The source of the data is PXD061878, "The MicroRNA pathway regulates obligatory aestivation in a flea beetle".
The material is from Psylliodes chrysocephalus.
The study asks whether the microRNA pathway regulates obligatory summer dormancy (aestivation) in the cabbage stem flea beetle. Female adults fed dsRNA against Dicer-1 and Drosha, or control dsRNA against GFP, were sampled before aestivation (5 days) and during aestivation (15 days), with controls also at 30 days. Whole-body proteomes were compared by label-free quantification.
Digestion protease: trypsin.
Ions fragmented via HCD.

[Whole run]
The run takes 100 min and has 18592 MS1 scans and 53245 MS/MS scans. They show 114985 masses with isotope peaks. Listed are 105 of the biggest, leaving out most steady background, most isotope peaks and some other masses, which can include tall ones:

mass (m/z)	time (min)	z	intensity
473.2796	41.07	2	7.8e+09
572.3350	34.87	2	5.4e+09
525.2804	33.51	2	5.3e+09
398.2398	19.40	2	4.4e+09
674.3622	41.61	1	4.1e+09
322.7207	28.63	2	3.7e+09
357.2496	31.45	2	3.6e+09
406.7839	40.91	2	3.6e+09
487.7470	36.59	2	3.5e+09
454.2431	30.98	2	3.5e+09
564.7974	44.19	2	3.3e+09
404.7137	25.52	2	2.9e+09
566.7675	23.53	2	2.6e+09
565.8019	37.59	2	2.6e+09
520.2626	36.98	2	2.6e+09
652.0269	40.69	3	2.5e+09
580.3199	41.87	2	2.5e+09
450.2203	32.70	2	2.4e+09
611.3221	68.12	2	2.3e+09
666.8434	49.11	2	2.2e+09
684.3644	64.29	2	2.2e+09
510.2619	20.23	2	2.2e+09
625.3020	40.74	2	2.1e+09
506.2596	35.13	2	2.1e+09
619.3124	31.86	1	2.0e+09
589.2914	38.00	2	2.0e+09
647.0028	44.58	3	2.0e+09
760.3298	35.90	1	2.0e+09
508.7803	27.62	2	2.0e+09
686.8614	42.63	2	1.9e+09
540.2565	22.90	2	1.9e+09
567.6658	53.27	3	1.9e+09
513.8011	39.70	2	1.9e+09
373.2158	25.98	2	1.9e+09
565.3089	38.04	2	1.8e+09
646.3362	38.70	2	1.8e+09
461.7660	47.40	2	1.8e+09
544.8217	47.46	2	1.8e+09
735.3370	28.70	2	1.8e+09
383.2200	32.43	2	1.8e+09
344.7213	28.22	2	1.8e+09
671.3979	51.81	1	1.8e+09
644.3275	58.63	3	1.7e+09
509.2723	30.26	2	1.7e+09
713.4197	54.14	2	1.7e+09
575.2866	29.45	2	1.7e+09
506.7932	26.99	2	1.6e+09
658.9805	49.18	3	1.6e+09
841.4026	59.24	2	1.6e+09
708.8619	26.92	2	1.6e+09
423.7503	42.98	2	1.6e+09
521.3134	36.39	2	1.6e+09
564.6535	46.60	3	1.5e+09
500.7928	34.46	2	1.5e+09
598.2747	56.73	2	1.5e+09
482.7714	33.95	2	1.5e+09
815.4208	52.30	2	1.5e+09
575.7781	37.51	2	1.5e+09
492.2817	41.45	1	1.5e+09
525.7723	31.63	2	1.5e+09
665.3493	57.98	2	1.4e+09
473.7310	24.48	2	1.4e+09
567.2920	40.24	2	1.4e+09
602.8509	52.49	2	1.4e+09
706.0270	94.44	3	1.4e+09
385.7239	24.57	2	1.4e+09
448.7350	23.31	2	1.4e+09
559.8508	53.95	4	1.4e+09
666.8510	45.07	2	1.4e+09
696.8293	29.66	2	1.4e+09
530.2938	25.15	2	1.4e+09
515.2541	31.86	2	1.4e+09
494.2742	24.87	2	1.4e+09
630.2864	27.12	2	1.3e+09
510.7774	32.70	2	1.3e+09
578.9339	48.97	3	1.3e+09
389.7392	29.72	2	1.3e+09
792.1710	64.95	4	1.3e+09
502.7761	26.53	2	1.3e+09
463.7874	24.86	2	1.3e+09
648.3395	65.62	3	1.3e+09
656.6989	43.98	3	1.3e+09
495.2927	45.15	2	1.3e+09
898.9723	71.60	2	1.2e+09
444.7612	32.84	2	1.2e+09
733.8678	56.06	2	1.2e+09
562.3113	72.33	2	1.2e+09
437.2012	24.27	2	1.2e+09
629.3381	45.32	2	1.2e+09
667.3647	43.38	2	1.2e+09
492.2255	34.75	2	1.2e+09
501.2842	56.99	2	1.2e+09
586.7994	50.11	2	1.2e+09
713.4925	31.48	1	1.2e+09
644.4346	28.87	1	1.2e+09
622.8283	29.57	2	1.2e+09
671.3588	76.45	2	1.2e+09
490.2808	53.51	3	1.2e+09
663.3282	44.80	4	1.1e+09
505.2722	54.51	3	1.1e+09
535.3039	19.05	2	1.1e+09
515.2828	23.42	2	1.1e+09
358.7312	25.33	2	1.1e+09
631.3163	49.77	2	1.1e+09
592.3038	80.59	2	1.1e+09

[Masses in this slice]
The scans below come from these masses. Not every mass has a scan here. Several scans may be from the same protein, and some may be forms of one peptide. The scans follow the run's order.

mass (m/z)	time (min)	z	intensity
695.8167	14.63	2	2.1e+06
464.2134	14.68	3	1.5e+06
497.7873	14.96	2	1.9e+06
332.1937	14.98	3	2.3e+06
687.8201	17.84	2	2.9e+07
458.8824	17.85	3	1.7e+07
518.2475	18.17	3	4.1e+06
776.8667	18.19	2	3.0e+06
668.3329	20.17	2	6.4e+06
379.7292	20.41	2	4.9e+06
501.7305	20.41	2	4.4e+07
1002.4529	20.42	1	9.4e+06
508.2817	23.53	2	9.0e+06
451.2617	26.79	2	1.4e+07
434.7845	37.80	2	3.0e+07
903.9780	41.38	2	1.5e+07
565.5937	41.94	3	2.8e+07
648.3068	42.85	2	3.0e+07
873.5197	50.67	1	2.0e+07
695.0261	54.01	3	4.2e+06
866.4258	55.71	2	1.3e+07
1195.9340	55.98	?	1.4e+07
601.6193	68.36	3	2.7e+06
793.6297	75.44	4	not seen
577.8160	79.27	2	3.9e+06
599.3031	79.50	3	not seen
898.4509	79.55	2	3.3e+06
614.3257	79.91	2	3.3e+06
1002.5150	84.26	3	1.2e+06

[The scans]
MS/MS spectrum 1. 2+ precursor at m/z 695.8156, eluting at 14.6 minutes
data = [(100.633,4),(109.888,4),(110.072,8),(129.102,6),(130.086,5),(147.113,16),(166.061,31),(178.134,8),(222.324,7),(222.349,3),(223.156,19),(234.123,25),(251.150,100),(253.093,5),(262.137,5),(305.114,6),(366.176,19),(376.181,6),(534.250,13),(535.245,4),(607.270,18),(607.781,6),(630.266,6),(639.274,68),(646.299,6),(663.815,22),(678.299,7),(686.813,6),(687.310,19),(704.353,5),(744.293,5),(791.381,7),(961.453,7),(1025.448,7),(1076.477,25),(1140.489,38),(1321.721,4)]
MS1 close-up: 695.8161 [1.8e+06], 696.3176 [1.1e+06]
Candidate: LHDSM[Oxidation]SGLGTNDK
Assignment confidence: confident, 99%
Source protein: Annexin (PSYICH_LOCUS8750, A0A9P0GAD9)
Peak annotations: 251.150: b2; 639.274: y12^2+; 1140.489: y11; 1076.477: y11-CH4SO; 663.815: parent-CH4SO^2+; 366.176: b3; 687.310: parent-NH3^2+; 223.156: a2; 607.270: y12-CH4SO^2+; 147.113: y1; 534.250: y5; 110.072: Imm-H; 1025.448: y10; 961.453: y10-CH4SO; 791.381: y8; 129.102: y1-H2O; 376.181: y3; 686.813: parent-H2O^2+; 630.266: y12-H2O^2+; 130.086: y1-NH3; 704.353: y7; 262.137: y2; 744.293: b7; 253.093: internal HD

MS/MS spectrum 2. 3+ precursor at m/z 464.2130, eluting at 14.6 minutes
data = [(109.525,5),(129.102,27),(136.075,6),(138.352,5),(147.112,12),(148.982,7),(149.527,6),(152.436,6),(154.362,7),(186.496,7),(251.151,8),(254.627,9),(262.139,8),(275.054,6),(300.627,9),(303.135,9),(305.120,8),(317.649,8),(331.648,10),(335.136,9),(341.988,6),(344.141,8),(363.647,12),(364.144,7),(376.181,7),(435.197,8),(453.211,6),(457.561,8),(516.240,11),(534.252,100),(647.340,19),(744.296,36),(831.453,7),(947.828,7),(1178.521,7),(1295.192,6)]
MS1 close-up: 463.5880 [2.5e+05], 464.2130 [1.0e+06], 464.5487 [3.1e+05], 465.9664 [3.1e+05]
Same neutral mass as scan 1, in a different charge state and at about the same time. Recurring here: that scan's b2, b7, y1, y2, y3 and y5.
Candidate: LHDSM[Oxidation]SGLGTNDK
Assignment confidence: confident, 99%
Source protein: Annexin (PSYICH_LOCUS8750, A0A9P0GAD9)
Peak annotations: 534.252: y5; 744.296: b7; 129.102: y1-H2O; 647.340: y6; 363.647: b7-H2O^2+; 147.112: y1; 516.240: y5-H2O; 300.627: b5^2+; 335.136: b6-H2O^2+; 262.139: y2; 344.141: b6^2+; 435.197: b4-H2O; 251.151: b2; 376.181: y3; 453.211: b4

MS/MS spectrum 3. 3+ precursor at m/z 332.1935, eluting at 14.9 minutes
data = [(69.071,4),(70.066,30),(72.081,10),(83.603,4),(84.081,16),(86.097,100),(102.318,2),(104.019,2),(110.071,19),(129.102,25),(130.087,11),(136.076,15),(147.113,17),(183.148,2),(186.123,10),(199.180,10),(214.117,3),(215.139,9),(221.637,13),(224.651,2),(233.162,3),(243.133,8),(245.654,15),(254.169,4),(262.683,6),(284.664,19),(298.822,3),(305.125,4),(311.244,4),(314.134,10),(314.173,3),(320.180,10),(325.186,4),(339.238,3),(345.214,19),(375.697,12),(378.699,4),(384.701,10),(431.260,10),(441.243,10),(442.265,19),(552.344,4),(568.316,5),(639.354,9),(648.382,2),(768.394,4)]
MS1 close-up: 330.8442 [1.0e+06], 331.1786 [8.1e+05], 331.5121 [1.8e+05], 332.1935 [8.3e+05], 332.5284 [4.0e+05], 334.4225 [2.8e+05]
Candidate: IIEAHANVK
Assignment confidence: confident, 99%
Source protein: FERM domain-containing protein (PSYICH_LOCUS11397, A0A9P0GGX1)
Peak annotations: 86.097: Imm-L/I; 129.102: y1-H2O; 284.664: y5^2+; 110.071: Imm-H; 147.113: y1; 84.081: Imm-K-NH3; 375.697: y7-H2O^2+; 130.087: y1-NH3; 441.243: y8^2+; 72.081: Imm-V; 186.123: internal NV-CO; 384.701: y7^2+; 199.180: a2; 431.260: y4; 320.180: y6^2+; 215.139: internal IE-CO; 639.354: y6; 243.133: internal IE; 568.316: y5; 768.394: y7; 214.117: internal NV

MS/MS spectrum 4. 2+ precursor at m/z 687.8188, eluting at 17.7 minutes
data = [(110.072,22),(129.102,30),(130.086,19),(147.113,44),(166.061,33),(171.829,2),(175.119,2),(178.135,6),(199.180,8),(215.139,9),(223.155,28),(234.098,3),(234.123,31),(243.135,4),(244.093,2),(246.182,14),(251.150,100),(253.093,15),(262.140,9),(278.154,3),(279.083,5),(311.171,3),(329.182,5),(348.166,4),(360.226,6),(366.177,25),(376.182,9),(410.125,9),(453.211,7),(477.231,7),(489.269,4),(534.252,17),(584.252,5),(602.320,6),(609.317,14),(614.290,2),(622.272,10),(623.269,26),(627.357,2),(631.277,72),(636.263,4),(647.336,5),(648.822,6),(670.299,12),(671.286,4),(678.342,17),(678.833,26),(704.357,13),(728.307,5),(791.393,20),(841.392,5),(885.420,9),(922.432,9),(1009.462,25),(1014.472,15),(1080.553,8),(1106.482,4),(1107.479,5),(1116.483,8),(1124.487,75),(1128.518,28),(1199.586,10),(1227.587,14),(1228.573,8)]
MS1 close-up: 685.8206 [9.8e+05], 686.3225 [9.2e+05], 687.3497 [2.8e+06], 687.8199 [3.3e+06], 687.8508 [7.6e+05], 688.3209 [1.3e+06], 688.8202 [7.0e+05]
Relative to scan 1, the neutral mass is about 15.99 Da lighter. Shared peaks include scan 1's b2, b3, y1, y2, y3, y5, y7 and y8. Shifted by that mass, divided by the ion's charge: that scan's b7 to 728.307, y10 to 1009.462, y11 to 1124.487, y12^2+ to 631.277.
Candidate: LHDSMSGLGTNDK
Assignment confidence: confident, 99%
Source protein: Annexin (PSYICH_LOCUS8750, A0A9P0GAD9)
Peak annotations: 251.150: b2; 1124.487: y11; 631.277: y12^2+; 147.113: y1; 129.102: y1-H2O; 223.155: a2; 1009.462: y10; 366.177: b3; 110.072: Imm-H; 791.393: y8; 130.086: y1-NH3; 534.252: y5; 253.093: internal HD; 704.357: y7; 622.272: y12-H2O^2+; 262.140: y2; 376.182: y3; 922.432: y9; 453.211: b4; 477.231: y4; 584.252: b5; 329.182: internal GLGT; 728.307: b7; 841.392: b8; 647.336: y6; 1107.479: y11-H2O isotope; 1106.482: y11-H2O; 671.286: b6; 348.166: b3-H2O
Looks chimeric with: EIIRDEEENVK, 2+, precursor 687.35. Ions: 243.135: b2; 246.182: y2; 360.226: y3; 489.269: y4; 1014.472: b8; 1128.518: b9; 1227.587: b10

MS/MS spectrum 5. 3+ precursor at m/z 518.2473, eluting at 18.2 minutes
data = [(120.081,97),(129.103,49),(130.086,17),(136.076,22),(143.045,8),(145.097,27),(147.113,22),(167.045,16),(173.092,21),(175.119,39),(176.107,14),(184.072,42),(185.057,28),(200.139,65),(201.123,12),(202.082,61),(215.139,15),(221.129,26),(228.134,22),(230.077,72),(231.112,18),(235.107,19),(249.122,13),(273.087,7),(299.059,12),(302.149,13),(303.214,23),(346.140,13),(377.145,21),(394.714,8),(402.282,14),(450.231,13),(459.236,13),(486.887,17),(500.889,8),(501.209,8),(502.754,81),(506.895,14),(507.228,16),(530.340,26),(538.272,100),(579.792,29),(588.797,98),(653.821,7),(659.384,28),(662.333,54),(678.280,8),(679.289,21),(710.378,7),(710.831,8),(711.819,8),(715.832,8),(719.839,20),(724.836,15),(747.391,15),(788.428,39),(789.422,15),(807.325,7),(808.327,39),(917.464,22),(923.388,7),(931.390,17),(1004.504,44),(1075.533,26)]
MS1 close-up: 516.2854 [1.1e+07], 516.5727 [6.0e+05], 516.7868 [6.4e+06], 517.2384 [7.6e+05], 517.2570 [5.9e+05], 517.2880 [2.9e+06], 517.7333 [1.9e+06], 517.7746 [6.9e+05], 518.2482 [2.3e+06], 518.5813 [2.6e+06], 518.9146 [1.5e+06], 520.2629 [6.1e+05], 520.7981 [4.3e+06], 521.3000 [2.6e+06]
Candidate: NDFTASEEEQVRK
Assignment confidence: confident, 99%
Source protein: S-phase kinase-associated protein 1 (PSYICH_LOCUS627, A0A9P0CGC4)
Peak annotations: 538.272: y9^2+; 588.797: y10^2+; 120.081: Imm-F; 502.754: y8^2+; 230.077: b2; 200.139: internal QV-CO; 202.082: a2; 662.333: y11^2+; 129.103: y1-H2O; 1004.504: y8; 788.428: y6; 579.792: y10-H2O^2+; 659.384: y5; 145.097: internal TA-CO; 530.340: y4; 1075.533: y9; 221.129: internal FT-CO; 303.214: y2; 228.134: internal QV; 147.113: y1; 917.464: y7; 173.092: internal TA; 377.145: b3; 719.839: y12^2+; 231.112: internal FT-H2O; 130.086: y1-NH3; 402.282: y3; 459.236: y7^2+; 450.231: y7-H2O^2+; 249.122: internal FT; 394.714: y6^2+; 710.831: y12-H2O^2+; 653.821: y11-NH3^2+

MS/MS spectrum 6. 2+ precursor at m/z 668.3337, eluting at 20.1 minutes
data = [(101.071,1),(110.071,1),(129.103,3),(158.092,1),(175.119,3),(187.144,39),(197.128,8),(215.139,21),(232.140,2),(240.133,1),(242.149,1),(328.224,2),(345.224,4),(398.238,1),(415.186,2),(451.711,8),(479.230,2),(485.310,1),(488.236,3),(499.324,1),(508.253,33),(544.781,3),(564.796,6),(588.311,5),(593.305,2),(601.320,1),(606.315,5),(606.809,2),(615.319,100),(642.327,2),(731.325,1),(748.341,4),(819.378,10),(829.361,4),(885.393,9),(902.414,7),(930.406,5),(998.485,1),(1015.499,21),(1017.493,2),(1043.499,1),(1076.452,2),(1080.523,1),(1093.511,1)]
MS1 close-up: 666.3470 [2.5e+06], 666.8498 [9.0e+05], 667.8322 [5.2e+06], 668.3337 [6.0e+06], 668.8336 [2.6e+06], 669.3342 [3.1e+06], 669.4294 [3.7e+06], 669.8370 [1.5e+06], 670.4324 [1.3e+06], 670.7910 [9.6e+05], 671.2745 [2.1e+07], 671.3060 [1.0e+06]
Candidate: unidentified

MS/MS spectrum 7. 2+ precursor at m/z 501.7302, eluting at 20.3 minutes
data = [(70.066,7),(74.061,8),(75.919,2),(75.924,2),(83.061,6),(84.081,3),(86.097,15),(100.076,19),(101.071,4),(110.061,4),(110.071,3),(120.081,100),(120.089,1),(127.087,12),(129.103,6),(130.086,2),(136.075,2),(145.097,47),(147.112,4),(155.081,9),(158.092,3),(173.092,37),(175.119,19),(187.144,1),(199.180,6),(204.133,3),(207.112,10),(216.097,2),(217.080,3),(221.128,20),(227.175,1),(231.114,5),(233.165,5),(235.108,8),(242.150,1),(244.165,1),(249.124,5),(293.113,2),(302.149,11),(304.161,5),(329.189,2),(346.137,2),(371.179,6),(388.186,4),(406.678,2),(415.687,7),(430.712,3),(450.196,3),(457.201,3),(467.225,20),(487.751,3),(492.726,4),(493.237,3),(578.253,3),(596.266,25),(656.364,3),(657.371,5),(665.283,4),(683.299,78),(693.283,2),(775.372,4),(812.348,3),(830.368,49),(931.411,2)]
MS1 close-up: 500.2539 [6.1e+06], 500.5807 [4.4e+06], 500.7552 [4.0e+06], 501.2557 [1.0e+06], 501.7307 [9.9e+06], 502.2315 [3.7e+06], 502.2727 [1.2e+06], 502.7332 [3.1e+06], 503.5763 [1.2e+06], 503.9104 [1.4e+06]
Candidate: ATFSEYER
Assignment confidence: confident, 99%
Source protein: Annexin (PSYICH_LOCUS8750, A0A9P0GAD9)
Peak annotations: 120.081: Imm-F; 683.299: y5; 830.368: y6; 145.097: a2; 173.092: b2; 596.266: y4; 467.225: y3; 221.128: internal TF-CO; 175.119: y1; 302.149: b3-H2O; 207.112: internal FS-CO; 155.081: b2-H2O; 74.061: Imm-T; 235.108: internal FS; 415.687: y6^2+; 249.124: internal TF; 304.161: y2; 231.114: internal TF-H2O; 665.283: y5-H2O; 492.726: parent-H2O^2+; 450.196: y3-NH3; 578.253: y4-H2O; 217.080: internal SE; 457.201: y7-H2O^2+; 158.092: y1-NH3; 931.411: y7; 136.075: Imm-Y; 406.678: y6-H2O^2+; 293.113: internal EY

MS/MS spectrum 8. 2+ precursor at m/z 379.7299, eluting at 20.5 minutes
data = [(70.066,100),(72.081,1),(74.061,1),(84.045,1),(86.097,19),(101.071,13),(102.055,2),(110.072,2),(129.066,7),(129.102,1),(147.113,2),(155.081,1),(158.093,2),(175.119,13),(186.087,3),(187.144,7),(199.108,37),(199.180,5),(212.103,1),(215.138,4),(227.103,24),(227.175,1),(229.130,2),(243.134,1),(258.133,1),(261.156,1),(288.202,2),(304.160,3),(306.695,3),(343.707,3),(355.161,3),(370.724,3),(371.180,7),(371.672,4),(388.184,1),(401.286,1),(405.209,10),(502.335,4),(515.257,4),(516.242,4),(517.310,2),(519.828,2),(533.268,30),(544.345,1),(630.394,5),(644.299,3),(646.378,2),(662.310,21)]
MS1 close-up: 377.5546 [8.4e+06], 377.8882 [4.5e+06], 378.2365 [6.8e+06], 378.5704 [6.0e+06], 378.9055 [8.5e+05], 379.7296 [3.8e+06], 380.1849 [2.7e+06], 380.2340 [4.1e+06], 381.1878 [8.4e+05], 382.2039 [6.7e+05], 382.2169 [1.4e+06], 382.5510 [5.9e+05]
Candidate: GAGATLLR
Assignment confidence: confident, 99%
Source protein: Congested-like trachea protein (PSYICH_LOCUS4585, A0A9P0GB69)
Peak annotations: 86.097: Imm-L/I; 175.119: y1; 101.071: a2; 129.066: b2; 630.394: y6; 502.335: y4; 186.087: b3; 306.695: y6-H2O^2+; 370.724: parent-H2O^2+; 288.202: y2; 158.093: a3; 401.286: y3; 74.061: Imm-T

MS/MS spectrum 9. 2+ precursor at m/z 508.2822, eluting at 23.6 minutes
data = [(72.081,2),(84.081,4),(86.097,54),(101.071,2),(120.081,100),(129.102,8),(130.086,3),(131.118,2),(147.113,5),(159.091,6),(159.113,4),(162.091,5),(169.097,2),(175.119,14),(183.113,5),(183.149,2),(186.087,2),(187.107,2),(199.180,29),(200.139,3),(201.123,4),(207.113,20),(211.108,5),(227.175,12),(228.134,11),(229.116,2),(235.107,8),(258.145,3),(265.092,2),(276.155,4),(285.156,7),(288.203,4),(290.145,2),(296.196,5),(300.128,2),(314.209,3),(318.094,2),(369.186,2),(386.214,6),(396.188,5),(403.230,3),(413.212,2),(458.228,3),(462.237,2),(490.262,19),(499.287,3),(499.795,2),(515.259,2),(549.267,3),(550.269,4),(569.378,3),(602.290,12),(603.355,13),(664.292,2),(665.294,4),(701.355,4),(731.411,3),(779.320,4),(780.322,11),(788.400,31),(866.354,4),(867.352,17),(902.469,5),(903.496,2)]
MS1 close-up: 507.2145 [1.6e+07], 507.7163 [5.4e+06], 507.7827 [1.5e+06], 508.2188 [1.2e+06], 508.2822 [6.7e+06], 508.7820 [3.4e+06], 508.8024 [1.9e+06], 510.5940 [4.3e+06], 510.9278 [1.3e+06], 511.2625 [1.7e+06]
Candidate: LLSVSEPNR at M+1
Assignment confidence: confident, 99%
Source protein: Glucosidase 2 subunit beta (PSYICH_LOCUS3215, A0A9P0G9I6)
Peak annotations: 86.097: Imm-L/I; 788.400: y7; 199.180: a2; 175.119: y1; 602.290: y5; 227.175: b2; 386.214: y3; 296.196: b3-H2O; 701.355: y6; 314.209: b3; 369.186: y3-NH3; 515.259: y4; 72.081: Imm-V

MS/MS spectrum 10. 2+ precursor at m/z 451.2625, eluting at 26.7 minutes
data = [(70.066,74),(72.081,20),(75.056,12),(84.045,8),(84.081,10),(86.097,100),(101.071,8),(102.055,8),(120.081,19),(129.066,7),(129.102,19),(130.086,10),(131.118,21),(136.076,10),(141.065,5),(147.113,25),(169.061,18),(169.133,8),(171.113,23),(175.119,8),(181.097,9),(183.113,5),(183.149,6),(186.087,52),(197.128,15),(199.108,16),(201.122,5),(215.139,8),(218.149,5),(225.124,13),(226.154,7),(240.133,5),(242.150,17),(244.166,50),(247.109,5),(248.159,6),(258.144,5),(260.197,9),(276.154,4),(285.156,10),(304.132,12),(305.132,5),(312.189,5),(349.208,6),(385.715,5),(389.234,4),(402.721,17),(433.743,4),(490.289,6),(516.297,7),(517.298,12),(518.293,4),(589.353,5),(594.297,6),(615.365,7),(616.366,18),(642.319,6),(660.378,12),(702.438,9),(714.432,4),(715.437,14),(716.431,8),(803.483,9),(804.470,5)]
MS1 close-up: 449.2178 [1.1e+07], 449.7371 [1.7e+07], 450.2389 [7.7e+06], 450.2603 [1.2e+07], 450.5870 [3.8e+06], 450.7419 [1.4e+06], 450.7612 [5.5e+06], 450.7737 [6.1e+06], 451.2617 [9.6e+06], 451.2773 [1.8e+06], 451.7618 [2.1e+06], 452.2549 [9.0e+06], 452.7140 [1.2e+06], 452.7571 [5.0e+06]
Candidate: LQTMAIPK
Assignment confidence: fairly confident, 90%
Source protein: Congested-like trachea protein (PSYICH_LOCUS4585, A0A9P0GB69)
Peak annotations: 86.097: Imm-L/I; 70.066: Imm-P; 244.166: y2; 147.113: y1; 129.102: y1-H2O; 242.150: b2; 225.124: b2-NH3; 660.378: y6; 304.132: internal TMA; 130.086: y1-NH3; 84.081: Imm-K-NH3; 84.045: Imm-Q-NH3; 101.071: Imm-Q; 226.154: y2-H2O; 385.715: y7-H2O^2+

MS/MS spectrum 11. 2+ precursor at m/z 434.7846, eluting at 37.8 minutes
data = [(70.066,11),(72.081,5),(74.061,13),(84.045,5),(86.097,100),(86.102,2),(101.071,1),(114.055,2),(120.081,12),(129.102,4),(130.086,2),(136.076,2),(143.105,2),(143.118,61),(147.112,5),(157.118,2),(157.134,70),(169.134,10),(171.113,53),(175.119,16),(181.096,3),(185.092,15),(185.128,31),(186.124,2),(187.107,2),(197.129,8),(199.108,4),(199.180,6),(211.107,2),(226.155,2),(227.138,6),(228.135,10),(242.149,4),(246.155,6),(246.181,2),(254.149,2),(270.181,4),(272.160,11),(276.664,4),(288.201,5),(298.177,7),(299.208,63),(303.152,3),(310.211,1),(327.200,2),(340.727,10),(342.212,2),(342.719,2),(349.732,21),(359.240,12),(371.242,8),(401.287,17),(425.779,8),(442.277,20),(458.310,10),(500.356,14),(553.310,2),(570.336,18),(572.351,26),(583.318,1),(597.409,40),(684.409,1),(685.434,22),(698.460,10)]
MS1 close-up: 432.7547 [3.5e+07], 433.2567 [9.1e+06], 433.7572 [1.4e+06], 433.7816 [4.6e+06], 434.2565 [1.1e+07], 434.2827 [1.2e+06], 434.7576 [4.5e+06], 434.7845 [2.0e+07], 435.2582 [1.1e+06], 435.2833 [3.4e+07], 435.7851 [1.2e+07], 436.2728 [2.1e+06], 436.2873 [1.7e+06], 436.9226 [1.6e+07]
Candidate: GITPVLLR
Assignment confidence: fairly confident, 90%
Source protein: Congested-like trachea protein (PSYICH_LOCUS4585, A0A9P0GB69)
Peak annotations: 86.097: Imm-L/I; 299.208: y5^2+; 143.118: a2; 171.113: b2; 597.409: y5; 349.732: y6^2+; 401.287: y3; 175.119: y1; 500.356: y4; 74.061: Imm-T; 70.066: Imm-P; 272.160: b3; 698.460: y6; 340.727: y6-H2O^2+; 169.134: internal PV-CO; 197.129: internal PV; 425.779: parent-H2O^2+; 298.177: internal TPV; 288.201: y2; 72.081: Imm-V; 199.108: internal TP; 181.096: internal TP-H2O; 254.149: b3-H2O; 310.211: internal PVL
Looks chimeric with: AIINVLAR, 2+, precursor 435.28. Ions: 185.128: b2; 246.155: y2; 359.240: y3; 458.310: y4; 572.351: y5; 685.434: y6

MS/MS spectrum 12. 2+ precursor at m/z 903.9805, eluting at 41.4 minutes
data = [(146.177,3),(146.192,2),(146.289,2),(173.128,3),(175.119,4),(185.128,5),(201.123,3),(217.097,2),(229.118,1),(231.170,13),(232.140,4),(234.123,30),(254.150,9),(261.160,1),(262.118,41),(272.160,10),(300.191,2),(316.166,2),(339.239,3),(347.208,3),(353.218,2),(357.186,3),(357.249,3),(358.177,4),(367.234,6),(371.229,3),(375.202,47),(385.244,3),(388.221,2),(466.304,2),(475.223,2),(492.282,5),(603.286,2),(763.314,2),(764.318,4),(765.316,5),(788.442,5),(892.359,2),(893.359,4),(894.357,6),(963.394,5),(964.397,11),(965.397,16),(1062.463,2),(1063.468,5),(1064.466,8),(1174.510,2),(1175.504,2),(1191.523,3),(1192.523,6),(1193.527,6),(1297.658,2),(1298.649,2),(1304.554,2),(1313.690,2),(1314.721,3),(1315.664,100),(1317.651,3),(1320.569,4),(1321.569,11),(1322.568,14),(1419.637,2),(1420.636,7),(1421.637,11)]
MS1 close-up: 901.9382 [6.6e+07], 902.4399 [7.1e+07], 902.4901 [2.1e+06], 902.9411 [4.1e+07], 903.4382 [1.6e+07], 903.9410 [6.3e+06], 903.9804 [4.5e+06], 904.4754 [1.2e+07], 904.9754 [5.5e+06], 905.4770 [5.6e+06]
Candidate: not identified

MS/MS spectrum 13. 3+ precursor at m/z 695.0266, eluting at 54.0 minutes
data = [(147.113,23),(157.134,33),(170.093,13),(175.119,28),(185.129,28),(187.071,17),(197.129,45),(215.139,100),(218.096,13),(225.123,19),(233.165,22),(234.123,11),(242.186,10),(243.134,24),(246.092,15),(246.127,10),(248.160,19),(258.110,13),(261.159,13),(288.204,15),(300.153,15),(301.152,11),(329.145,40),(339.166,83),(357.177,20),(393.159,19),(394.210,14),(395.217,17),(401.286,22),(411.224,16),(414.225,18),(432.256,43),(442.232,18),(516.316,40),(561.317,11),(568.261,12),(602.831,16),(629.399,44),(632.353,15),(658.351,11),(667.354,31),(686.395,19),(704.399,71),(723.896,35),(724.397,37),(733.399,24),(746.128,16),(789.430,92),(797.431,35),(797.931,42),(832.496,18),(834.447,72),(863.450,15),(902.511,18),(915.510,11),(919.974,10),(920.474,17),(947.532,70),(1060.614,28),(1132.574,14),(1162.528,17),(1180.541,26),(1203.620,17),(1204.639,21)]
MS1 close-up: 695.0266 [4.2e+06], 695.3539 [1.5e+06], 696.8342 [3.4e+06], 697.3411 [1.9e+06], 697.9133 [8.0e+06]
Candidate: no reliable match

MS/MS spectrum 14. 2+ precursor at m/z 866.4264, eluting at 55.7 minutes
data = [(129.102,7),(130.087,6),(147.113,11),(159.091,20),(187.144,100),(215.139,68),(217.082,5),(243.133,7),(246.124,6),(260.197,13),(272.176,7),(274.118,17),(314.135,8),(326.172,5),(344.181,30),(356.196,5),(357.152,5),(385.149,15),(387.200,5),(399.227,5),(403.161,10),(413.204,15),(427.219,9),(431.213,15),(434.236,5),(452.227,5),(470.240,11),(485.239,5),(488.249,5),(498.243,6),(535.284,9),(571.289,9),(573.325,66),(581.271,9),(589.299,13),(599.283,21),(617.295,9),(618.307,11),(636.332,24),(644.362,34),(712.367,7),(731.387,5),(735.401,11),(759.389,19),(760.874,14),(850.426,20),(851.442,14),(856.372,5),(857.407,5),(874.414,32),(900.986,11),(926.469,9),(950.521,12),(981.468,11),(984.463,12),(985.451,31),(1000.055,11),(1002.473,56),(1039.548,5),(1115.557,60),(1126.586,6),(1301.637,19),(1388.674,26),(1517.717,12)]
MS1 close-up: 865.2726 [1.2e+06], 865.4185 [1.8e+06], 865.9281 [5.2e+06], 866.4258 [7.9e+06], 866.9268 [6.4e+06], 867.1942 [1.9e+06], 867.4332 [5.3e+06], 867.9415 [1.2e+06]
Candidate: TLESWIQDDAPSEIK
Assignment confidence: confident, 99%
Source protein: Annexin (PSYICH_LOCUS8750, A0A9P0GAD9)
Peak annotations: 187.144: a2; 215.139: b2; 573.325: y5; 1115.557: y10; 1002.473: y9; 644.362: y6; 874.414: y8; 985.451: y9-NH3; 344.181: b3; 1388.674: y12; 599.283: b5-H2O; 159.091: Imm-W; 759.389: y7; 1301.637: y11; 274.118: internal SW; 413.204: b4-H2O; 431.213: b4; 385.149: internal ESW-H2O; 260.197: y2; 589.299: a5; 1517.717: y13; 984.463: y9-H2O; 147.113: y1; 403.161: internal ESW; 427.219: internal PSEI; 617.295: b5; 314.135: internal PSE; 243.133: internal LE; 129.102: y1-H2O; 712.367: b6-H2O; 130.087: y1-NH3; 246.124: internal SW-CO; 217.082: internal ES; 326.172: b3-H2O; 387.200: internal SWI

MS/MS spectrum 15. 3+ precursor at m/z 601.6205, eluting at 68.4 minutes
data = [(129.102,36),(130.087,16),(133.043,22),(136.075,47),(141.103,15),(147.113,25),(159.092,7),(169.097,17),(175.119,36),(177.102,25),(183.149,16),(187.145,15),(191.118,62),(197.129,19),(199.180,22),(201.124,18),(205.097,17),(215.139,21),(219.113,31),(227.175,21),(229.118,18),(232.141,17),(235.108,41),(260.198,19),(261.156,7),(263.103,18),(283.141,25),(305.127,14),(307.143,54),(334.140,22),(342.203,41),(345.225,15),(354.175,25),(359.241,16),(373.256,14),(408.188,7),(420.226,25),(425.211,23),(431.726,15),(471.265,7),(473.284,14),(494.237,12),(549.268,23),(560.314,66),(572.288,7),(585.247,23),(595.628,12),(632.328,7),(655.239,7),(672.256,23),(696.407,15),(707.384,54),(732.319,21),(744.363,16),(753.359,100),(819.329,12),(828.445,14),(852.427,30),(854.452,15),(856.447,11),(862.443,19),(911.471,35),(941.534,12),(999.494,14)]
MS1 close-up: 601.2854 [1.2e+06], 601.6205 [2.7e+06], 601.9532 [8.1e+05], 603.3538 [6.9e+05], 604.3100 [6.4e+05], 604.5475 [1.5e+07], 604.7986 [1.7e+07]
Candidate: AFPANAAC[Carbamidomethyl]FVGFELC[Carbamidomethyl]K at M+1
Assignment confidence: confident, 99%
Source protein: Congested-like trachea protein (PSYICH_LOCUS4585, A0A9P0GB69)
Peak annotations: 753.359: y6; 191.118: a2; 307.143: y2; 129.102: y1-H2O; 219.113: b2; 852.427: y7; 147.113: y1; 354.175: internal PANA; 420.226: y3; 283.141: internal PAN; 585.247: internal PANAAC[Carbamidomethyl]; 425.211: internal PANAA; 549.268: y4; 133.043: Imm-C(cam); 334.140: internal GFE; 130.087: y1-NH3; 999.494: y8; 572.288: b6

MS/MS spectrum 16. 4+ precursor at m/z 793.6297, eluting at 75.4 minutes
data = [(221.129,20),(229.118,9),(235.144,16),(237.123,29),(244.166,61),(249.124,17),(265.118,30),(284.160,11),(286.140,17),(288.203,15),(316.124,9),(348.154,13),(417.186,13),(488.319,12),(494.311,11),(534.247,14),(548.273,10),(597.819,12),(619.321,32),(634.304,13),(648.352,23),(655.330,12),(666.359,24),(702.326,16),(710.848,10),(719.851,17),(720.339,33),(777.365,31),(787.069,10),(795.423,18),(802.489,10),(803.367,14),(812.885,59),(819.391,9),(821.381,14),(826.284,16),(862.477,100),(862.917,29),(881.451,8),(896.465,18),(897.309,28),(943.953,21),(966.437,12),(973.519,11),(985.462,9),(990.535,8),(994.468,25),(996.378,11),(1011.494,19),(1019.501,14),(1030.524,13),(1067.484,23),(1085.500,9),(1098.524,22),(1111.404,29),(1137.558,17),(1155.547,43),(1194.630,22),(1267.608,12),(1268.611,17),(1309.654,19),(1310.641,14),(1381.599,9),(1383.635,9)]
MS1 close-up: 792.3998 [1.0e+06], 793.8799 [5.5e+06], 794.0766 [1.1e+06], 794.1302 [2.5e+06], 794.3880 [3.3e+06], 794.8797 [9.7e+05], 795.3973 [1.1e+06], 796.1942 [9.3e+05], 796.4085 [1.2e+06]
Candidate: unidentified

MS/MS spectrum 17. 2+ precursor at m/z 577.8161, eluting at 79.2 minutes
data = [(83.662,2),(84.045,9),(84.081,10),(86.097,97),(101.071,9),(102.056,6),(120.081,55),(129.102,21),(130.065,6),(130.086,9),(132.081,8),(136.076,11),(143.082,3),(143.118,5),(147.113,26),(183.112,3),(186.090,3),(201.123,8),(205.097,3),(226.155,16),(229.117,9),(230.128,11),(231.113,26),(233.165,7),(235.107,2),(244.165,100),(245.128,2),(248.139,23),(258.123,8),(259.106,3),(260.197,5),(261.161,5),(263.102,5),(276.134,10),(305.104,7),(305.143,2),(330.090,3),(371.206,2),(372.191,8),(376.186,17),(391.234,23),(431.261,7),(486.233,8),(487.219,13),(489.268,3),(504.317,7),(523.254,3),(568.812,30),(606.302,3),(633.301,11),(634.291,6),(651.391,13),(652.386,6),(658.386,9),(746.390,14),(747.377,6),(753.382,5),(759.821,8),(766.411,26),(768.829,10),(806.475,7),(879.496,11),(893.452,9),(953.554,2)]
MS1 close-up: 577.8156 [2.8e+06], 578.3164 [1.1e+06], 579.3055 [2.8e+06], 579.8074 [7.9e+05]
Candidate: QFLDFLFPK
Assignment confidence: confident, 99%
Source protein: Congested-like trachea protein (PSYICH_LOCUS4585, A0A9P0GB69)
Peak annotations: 244.165: y2; 86.097: Imm-L/I; 120.081: Imm-F; 568.812: parent-H2O^2+; 766.411: y6; 147.113: y1; 248.139: a2; 391.234: y3; 129.102: y1-H2O; 376.186: internal FLD; 226.155: y2-H2O; 746.390: b6-H2O; 651.391: y5; 487.219: b4-NH3; 633.301: b5-H2O; 879.496: y7; 84.081: Imm-K-NH3; 276.134: b2; 101.071: a1; 229.117: internal LD; 84.045: Imm-Q-NH3; 893.452: b7-H2O; 130.086: y1-NH3; 372.191: b3-NH3; 258.123: b2-H2O; 201.123: internal LD-CO; 486.233: b4-H2O; 504.317: y4; 233.165: internal FL-CO; 634.291: b5-NH3; 747.377: b6-NH3; 263.102: internal DF; 261.161: internal FL; 489.268: internal LDFL; 259.106: b2-NH3; 523.254: internal FLDF; 371.206: b3-H2O; 245.128: internal FP; 235.107: internal DF-CO

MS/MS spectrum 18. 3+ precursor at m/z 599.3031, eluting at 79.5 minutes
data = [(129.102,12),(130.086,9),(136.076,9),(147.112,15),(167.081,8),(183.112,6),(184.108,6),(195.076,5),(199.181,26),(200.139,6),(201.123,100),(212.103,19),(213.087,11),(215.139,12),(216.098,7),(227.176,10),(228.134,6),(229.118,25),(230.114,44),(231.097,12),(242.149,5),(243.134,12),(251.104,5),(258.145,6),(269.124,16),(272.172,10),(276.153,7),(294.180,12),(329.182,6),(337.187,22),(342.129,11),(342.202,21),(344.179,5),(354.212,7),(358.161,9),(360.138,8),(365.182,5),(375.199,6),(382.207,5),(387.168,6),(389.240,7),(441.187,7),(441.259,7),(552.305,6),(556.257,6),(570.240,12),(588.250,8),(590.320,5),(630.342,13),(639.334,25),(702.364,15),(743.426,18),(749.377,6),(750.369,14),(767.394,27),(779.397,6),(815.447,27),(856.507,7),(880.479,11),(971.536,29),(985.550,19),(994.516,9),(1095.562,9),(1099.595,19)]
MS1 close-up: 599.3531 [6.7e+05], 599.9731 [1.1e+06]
Candidate: DIETEITNIQSYLEK
Assignment confidence: confident, 99%
Source protein: Glucosidase 2 subunit beta (PSYICH_LOCUS3215, A0A9P0G9I6)
Peak annotations: 201.123: a2; 767.394: y6; 639.334: y5; 229.118: b2; 147.112: y1; 750.369: y6-NH3; 129.102: y1-H2O; 570.240: b5-H2O; 342.129: internal ETE-H2O; 880.479: y7; 994.516: y8; 136.076: Imm-Y; 1095.562: y9; 358.161: b3; 130.086: y1-NH3; 588.250: b5; 360.138: internal ETE; 276.153: y2; 389.240: y3; 329.182: internal ITN; 552.305: y4; 258.145: y2-H2O; 375.199: y6-H2O^2+; 749.377: y6-H2O; 344.179: internal IET

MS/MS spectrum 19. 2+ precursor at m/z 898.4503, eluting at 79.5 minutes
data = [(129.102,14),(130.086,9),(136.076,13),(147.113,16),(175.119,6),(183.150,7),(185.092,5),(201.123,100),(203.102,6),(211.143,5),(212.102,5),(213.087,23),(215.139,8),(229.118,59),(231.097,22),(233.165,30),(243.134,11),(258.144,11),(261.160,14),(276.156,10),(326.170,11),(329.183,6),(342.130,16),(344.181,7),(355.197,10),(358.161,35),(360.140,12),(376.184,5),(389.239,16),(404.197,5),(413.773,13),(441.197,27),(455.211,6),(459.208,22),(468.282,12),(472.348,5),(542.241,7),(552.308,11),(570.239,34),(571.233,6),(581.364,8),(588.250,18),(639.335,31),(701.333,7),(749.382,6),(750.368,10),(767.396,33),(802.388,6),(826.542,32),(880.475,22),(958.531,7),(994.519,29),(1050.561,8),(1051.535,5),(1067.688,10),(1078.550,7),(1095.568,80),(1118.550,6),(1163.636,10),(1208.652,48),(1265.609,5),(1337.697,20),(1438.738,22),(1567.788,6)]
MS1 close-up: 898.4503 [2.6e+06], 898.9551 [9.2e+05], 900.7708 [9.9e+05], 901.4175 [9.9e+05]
The same neutral mass as scan 18, at another charge and at about the same time. Recurring here: scan 18's y2, y3, y4, y5, y6, y7, y8 and y9.
Candidate: DIETEITNIQSYLEK
Assignment confidence: confident, 99%
Source protein: Glucosidase 2 subunit beta (PSYICH_LOCUS3215, A0A9P0G9I6)
Peak annotations: 201.123: a2; 1095.568: y9; 229.118: b2; 1208.652: y10; 358.161: b3; 570.239: b5-H2O; 767.396: y6; 639.335: y5; 994.519: y8; 441.197: b4-H2O; 213.087: internal ET-H2O; 880.475: y7; 1438.738: y12; 231.097: internal ET; 459.208: b4; 1337.697: y11; 588.250: b5; 147.113: y1; 389.239: y3; 342.130: internal ETE-H2O; 129.102: y1-H2O; 136.076: Imm-Y; 360.140: internal ETE; 258.144: y2-H2O; 552.308: y4; 243.134: internal IE; 326.170: internal IET-H2O; 276.156: y2; 750.368: y6-NH3; 130.086: y1-NH3; 215.139: internal IT; 344.181: internal IET; 701.333: b6; 1078.550: y9-NH3; 1567.788: y13; 329.183: internal ITN; 802.388: b7; 203.102: internal ET-CO; 749.382: y6-H2O

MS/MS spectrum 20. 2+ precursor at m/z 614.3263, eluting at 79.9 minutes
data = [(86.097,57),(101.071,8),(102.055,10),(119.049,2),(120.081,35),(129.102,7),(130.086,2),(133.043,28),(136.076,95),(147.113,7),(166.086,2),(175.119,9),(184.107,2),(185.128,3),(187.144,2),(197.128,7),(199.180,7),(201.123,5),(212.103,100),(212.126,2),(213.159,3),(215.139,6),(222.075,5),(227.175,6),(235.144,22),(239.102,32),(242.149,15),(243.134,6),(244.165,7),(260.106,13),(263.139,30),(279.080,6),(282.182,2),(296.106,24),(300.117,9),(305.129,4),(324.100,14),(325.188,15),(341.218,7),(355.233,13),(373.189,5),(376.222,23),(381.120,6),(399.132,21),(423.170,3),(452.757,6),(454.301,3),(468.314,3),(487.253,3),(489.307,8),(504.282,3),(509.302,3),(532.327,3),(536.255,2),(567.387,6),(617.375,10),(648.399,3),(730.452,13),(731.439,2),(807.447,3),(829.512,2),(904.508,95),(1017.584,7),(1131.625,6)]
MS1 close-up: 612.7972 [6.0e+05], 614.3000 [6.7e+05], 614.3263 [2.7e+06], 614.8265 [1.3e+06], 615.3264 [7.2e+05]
Candidate: YVLIQLVC[Carbamidomethyl]YG
Assignment confidence: confident, 99%
Source protein: Annexin (PSYICH_LOCUS8750, A0A9P0GAD9)
Peak annotations: 136.076: Imm-Y; 86.097: Imm-L/I; 239.102: y2; 263.139: b2; 133.043: Imm-C(cam); 376.222: b3; 235.144: a2; 399.132: y3; 730.452: b6; 355.233: internal LIQ; 489.307: b4; 101.071: Imm-Q; 341.218: internal QLV; 381.120: y3-H2O; 373.189: internal LVC[Carbamidomethyl]; 468.314: internal LIQL; 454.301: internal VLIQ; 423.170: internal VC[Carbamidomethyl]Y; 829.512: b7; 536.255: internal LVC[Carbamidomethyl]Y

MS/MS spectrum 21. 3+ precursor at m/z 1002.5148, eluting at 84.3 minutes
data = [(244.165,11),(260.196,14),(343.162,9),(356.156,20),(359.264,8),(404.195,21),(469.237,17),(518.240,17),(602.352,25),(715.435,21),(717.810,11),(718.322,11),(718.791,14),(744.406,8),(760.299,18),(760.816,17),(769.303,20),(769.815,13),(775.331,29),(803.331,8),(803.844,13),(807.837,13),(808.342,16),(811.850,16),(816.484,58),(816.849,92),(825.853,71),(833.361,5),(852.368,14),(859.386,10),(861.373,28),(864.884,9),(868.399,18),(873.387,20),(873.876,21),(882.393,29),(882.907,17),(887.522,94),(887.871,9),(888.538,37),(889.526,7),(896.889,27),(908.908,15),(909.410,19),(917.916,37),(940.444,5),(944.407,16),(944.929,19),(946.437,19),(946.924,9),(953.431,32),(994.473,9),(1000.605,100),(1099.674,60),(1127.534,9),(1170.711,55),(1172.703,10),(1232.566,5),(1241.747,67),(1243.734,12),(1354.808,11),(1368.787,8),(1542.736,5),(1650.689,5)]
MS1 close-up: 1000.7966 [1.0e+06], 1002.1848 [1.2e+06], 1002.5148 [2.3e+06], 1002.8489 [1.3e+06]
Candidate: LPSGNPQHDQGTSDDTIAAVLATLNEVIK at M+1
Assignment confidence: confident, 99%
Source protein: Catenin delta-2 (PSYICH_LOCUS4354, A0A9P0CPS3)
Peak annotations: 1000.605: y9; 887.522: y8; 816.849: b16-H2O^2+; 825.853: b16^2+; 1241.747: y12; 1099.674: y10; 816.484: y7; 1170.711: y11; 917.916: b18^2+; 953.431: b19^2+; 882.393: b17^2+; 775.331: b15^2+; 602.352: y5; 715.435: y6; 873.876: b17-NH3^2+; 873.387: b17-H2O^2+; 356.156: internal PSGN; 909.410: b18-NH3^2+; 946.437: b9; 944.929: b19-NH3^2+; 469.237: b5; 908.908: b18-H2O^2+; 260.196: y2; 717.810: b14^2+; 343.162: internal NEV; 359.264: y3; 1650.689: b16; 1232.566: b12

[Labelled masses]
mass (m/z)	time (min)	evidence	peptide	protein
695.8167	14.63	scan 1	LHDSM[Oxidation]SGLGTNDK	Annexin (A0A9P0GAD9)
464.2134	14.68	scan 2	LHDSM[Oxidation]SGLGTNDK	Annexin (A0A9P0GAD9)
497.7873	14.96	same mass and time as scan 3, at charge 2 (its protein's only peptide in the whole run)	IIEAHANVK	FERM domain-containing protein (A0A9P0GGX1) (rests on one peptide)
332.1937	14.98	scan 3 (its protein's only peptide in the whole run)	IIEAHANVK	FERM domain-containing protein (A0A9P0GGX1) (rests on one peptide)
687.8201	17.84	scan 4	LHDSMSGLGTNDK	Annexin (A0A9P0GAD9)
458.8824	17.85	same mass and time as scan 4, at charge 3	LHDSMSGLGTNDK	Annexin (A0A9P0GAD9)
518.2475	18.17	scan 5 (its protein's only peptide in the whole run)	NDFTASEEEQVRK	S-phase kinase-associated protein 1 (A0A9P0CGC4) (rests on one peptide)
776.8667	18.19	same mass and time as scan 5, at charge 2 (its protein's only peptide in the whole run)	NDFTASEEEQVRK	S-phase kinase-associated protein 1 (A0A9P0CGC4) (rests on one peptide)
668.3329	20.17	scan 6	unknown	-
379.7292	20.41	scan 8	GAGATLLR	Congested-like trachea protein (A0A9P0GB69)
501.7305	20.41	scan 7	ATFSEYER	Annexin (A0A9P0GAD9)
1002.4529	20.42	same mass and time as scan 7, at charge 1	ATFSEYER	Annexin (A0A9P0GAD9)
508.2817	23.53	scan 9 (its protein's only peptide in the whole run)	LLSVSEPNR at M+1	Glucosidase 2 subunit beta (A0A9P0G9I6) (rests on one peptide)
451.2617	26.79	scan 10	LQTMAIPK	Congested-like trachea protein (A0A9P0GB69)
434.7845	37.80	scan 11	GITPVLLR	Congested-like trachea protein (A0A9P0GB69)
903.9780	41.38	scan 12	unknown	-
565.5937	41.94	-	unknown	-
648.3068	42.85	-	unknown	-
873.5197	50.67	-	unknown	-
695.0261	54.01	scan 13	unknown	-
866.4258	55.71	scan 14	TLESWIQDDAPSEIK	Annexin (A0A9P0GAD9)
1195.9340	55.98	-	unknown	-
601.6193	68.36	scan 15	AFPANAAC[Carbamidomethyl]FVGFELC[Carbamidomethyl]K at M+1	Congested-like trachea protein (A0A9P0GB69)
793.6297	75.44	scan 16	unknown	-
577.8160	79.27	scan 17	QFLDFLFPK	Congested-like trachea protein (A0A9P0GB69)
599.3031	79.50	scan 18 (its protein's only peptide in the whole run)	DIETEITNIQSYLEK	Glucosidase 2 subunit beta (A0A9P0G9I6) (rests on one peptide)
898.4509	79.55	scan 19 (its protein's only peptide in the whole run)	DIETEITNIQSYLEK	Glucosidase 2 subunit beta (A0A9P0G9I6) (rests on one peptide)
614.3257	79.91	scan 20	YVLIQLVC[Carbamidomethyl]YG	Annexin (A0A9P0GAD9)
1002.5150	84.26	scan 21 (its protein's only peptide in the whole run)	LPSGNPQHDQGTSDDTIAAVLATLNEVIK at M+1	Catenin delta-2 (A0A9P0CPS3) (rests on one peptide)

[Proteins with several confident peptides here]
- Scans 1, 2, 4, 7, 14 and 20: 4 peptides of Annexin (PSYICH_LOCUS8750, A0A9P0GAD9). These scans cover residues 214-221, 261-273 and 301-325 of its 325 residues.
- Scans 8, 10, 11, 15 and 17: 5 peptides of Congested-like trachea protein (PSYICH_LOCUS4585, A0A9P0GB69). These scans cover residues 34-41, 168-175 and 263-295 of its 311 residues.
- Scans 9, 18 and 19: 2 peptides of Glucosidase 2 subunit beta (PSYICH_LOCUS3215, A0A9P0G9I6). These scans cover residues 393-407 and 498-506 of its 534 residues.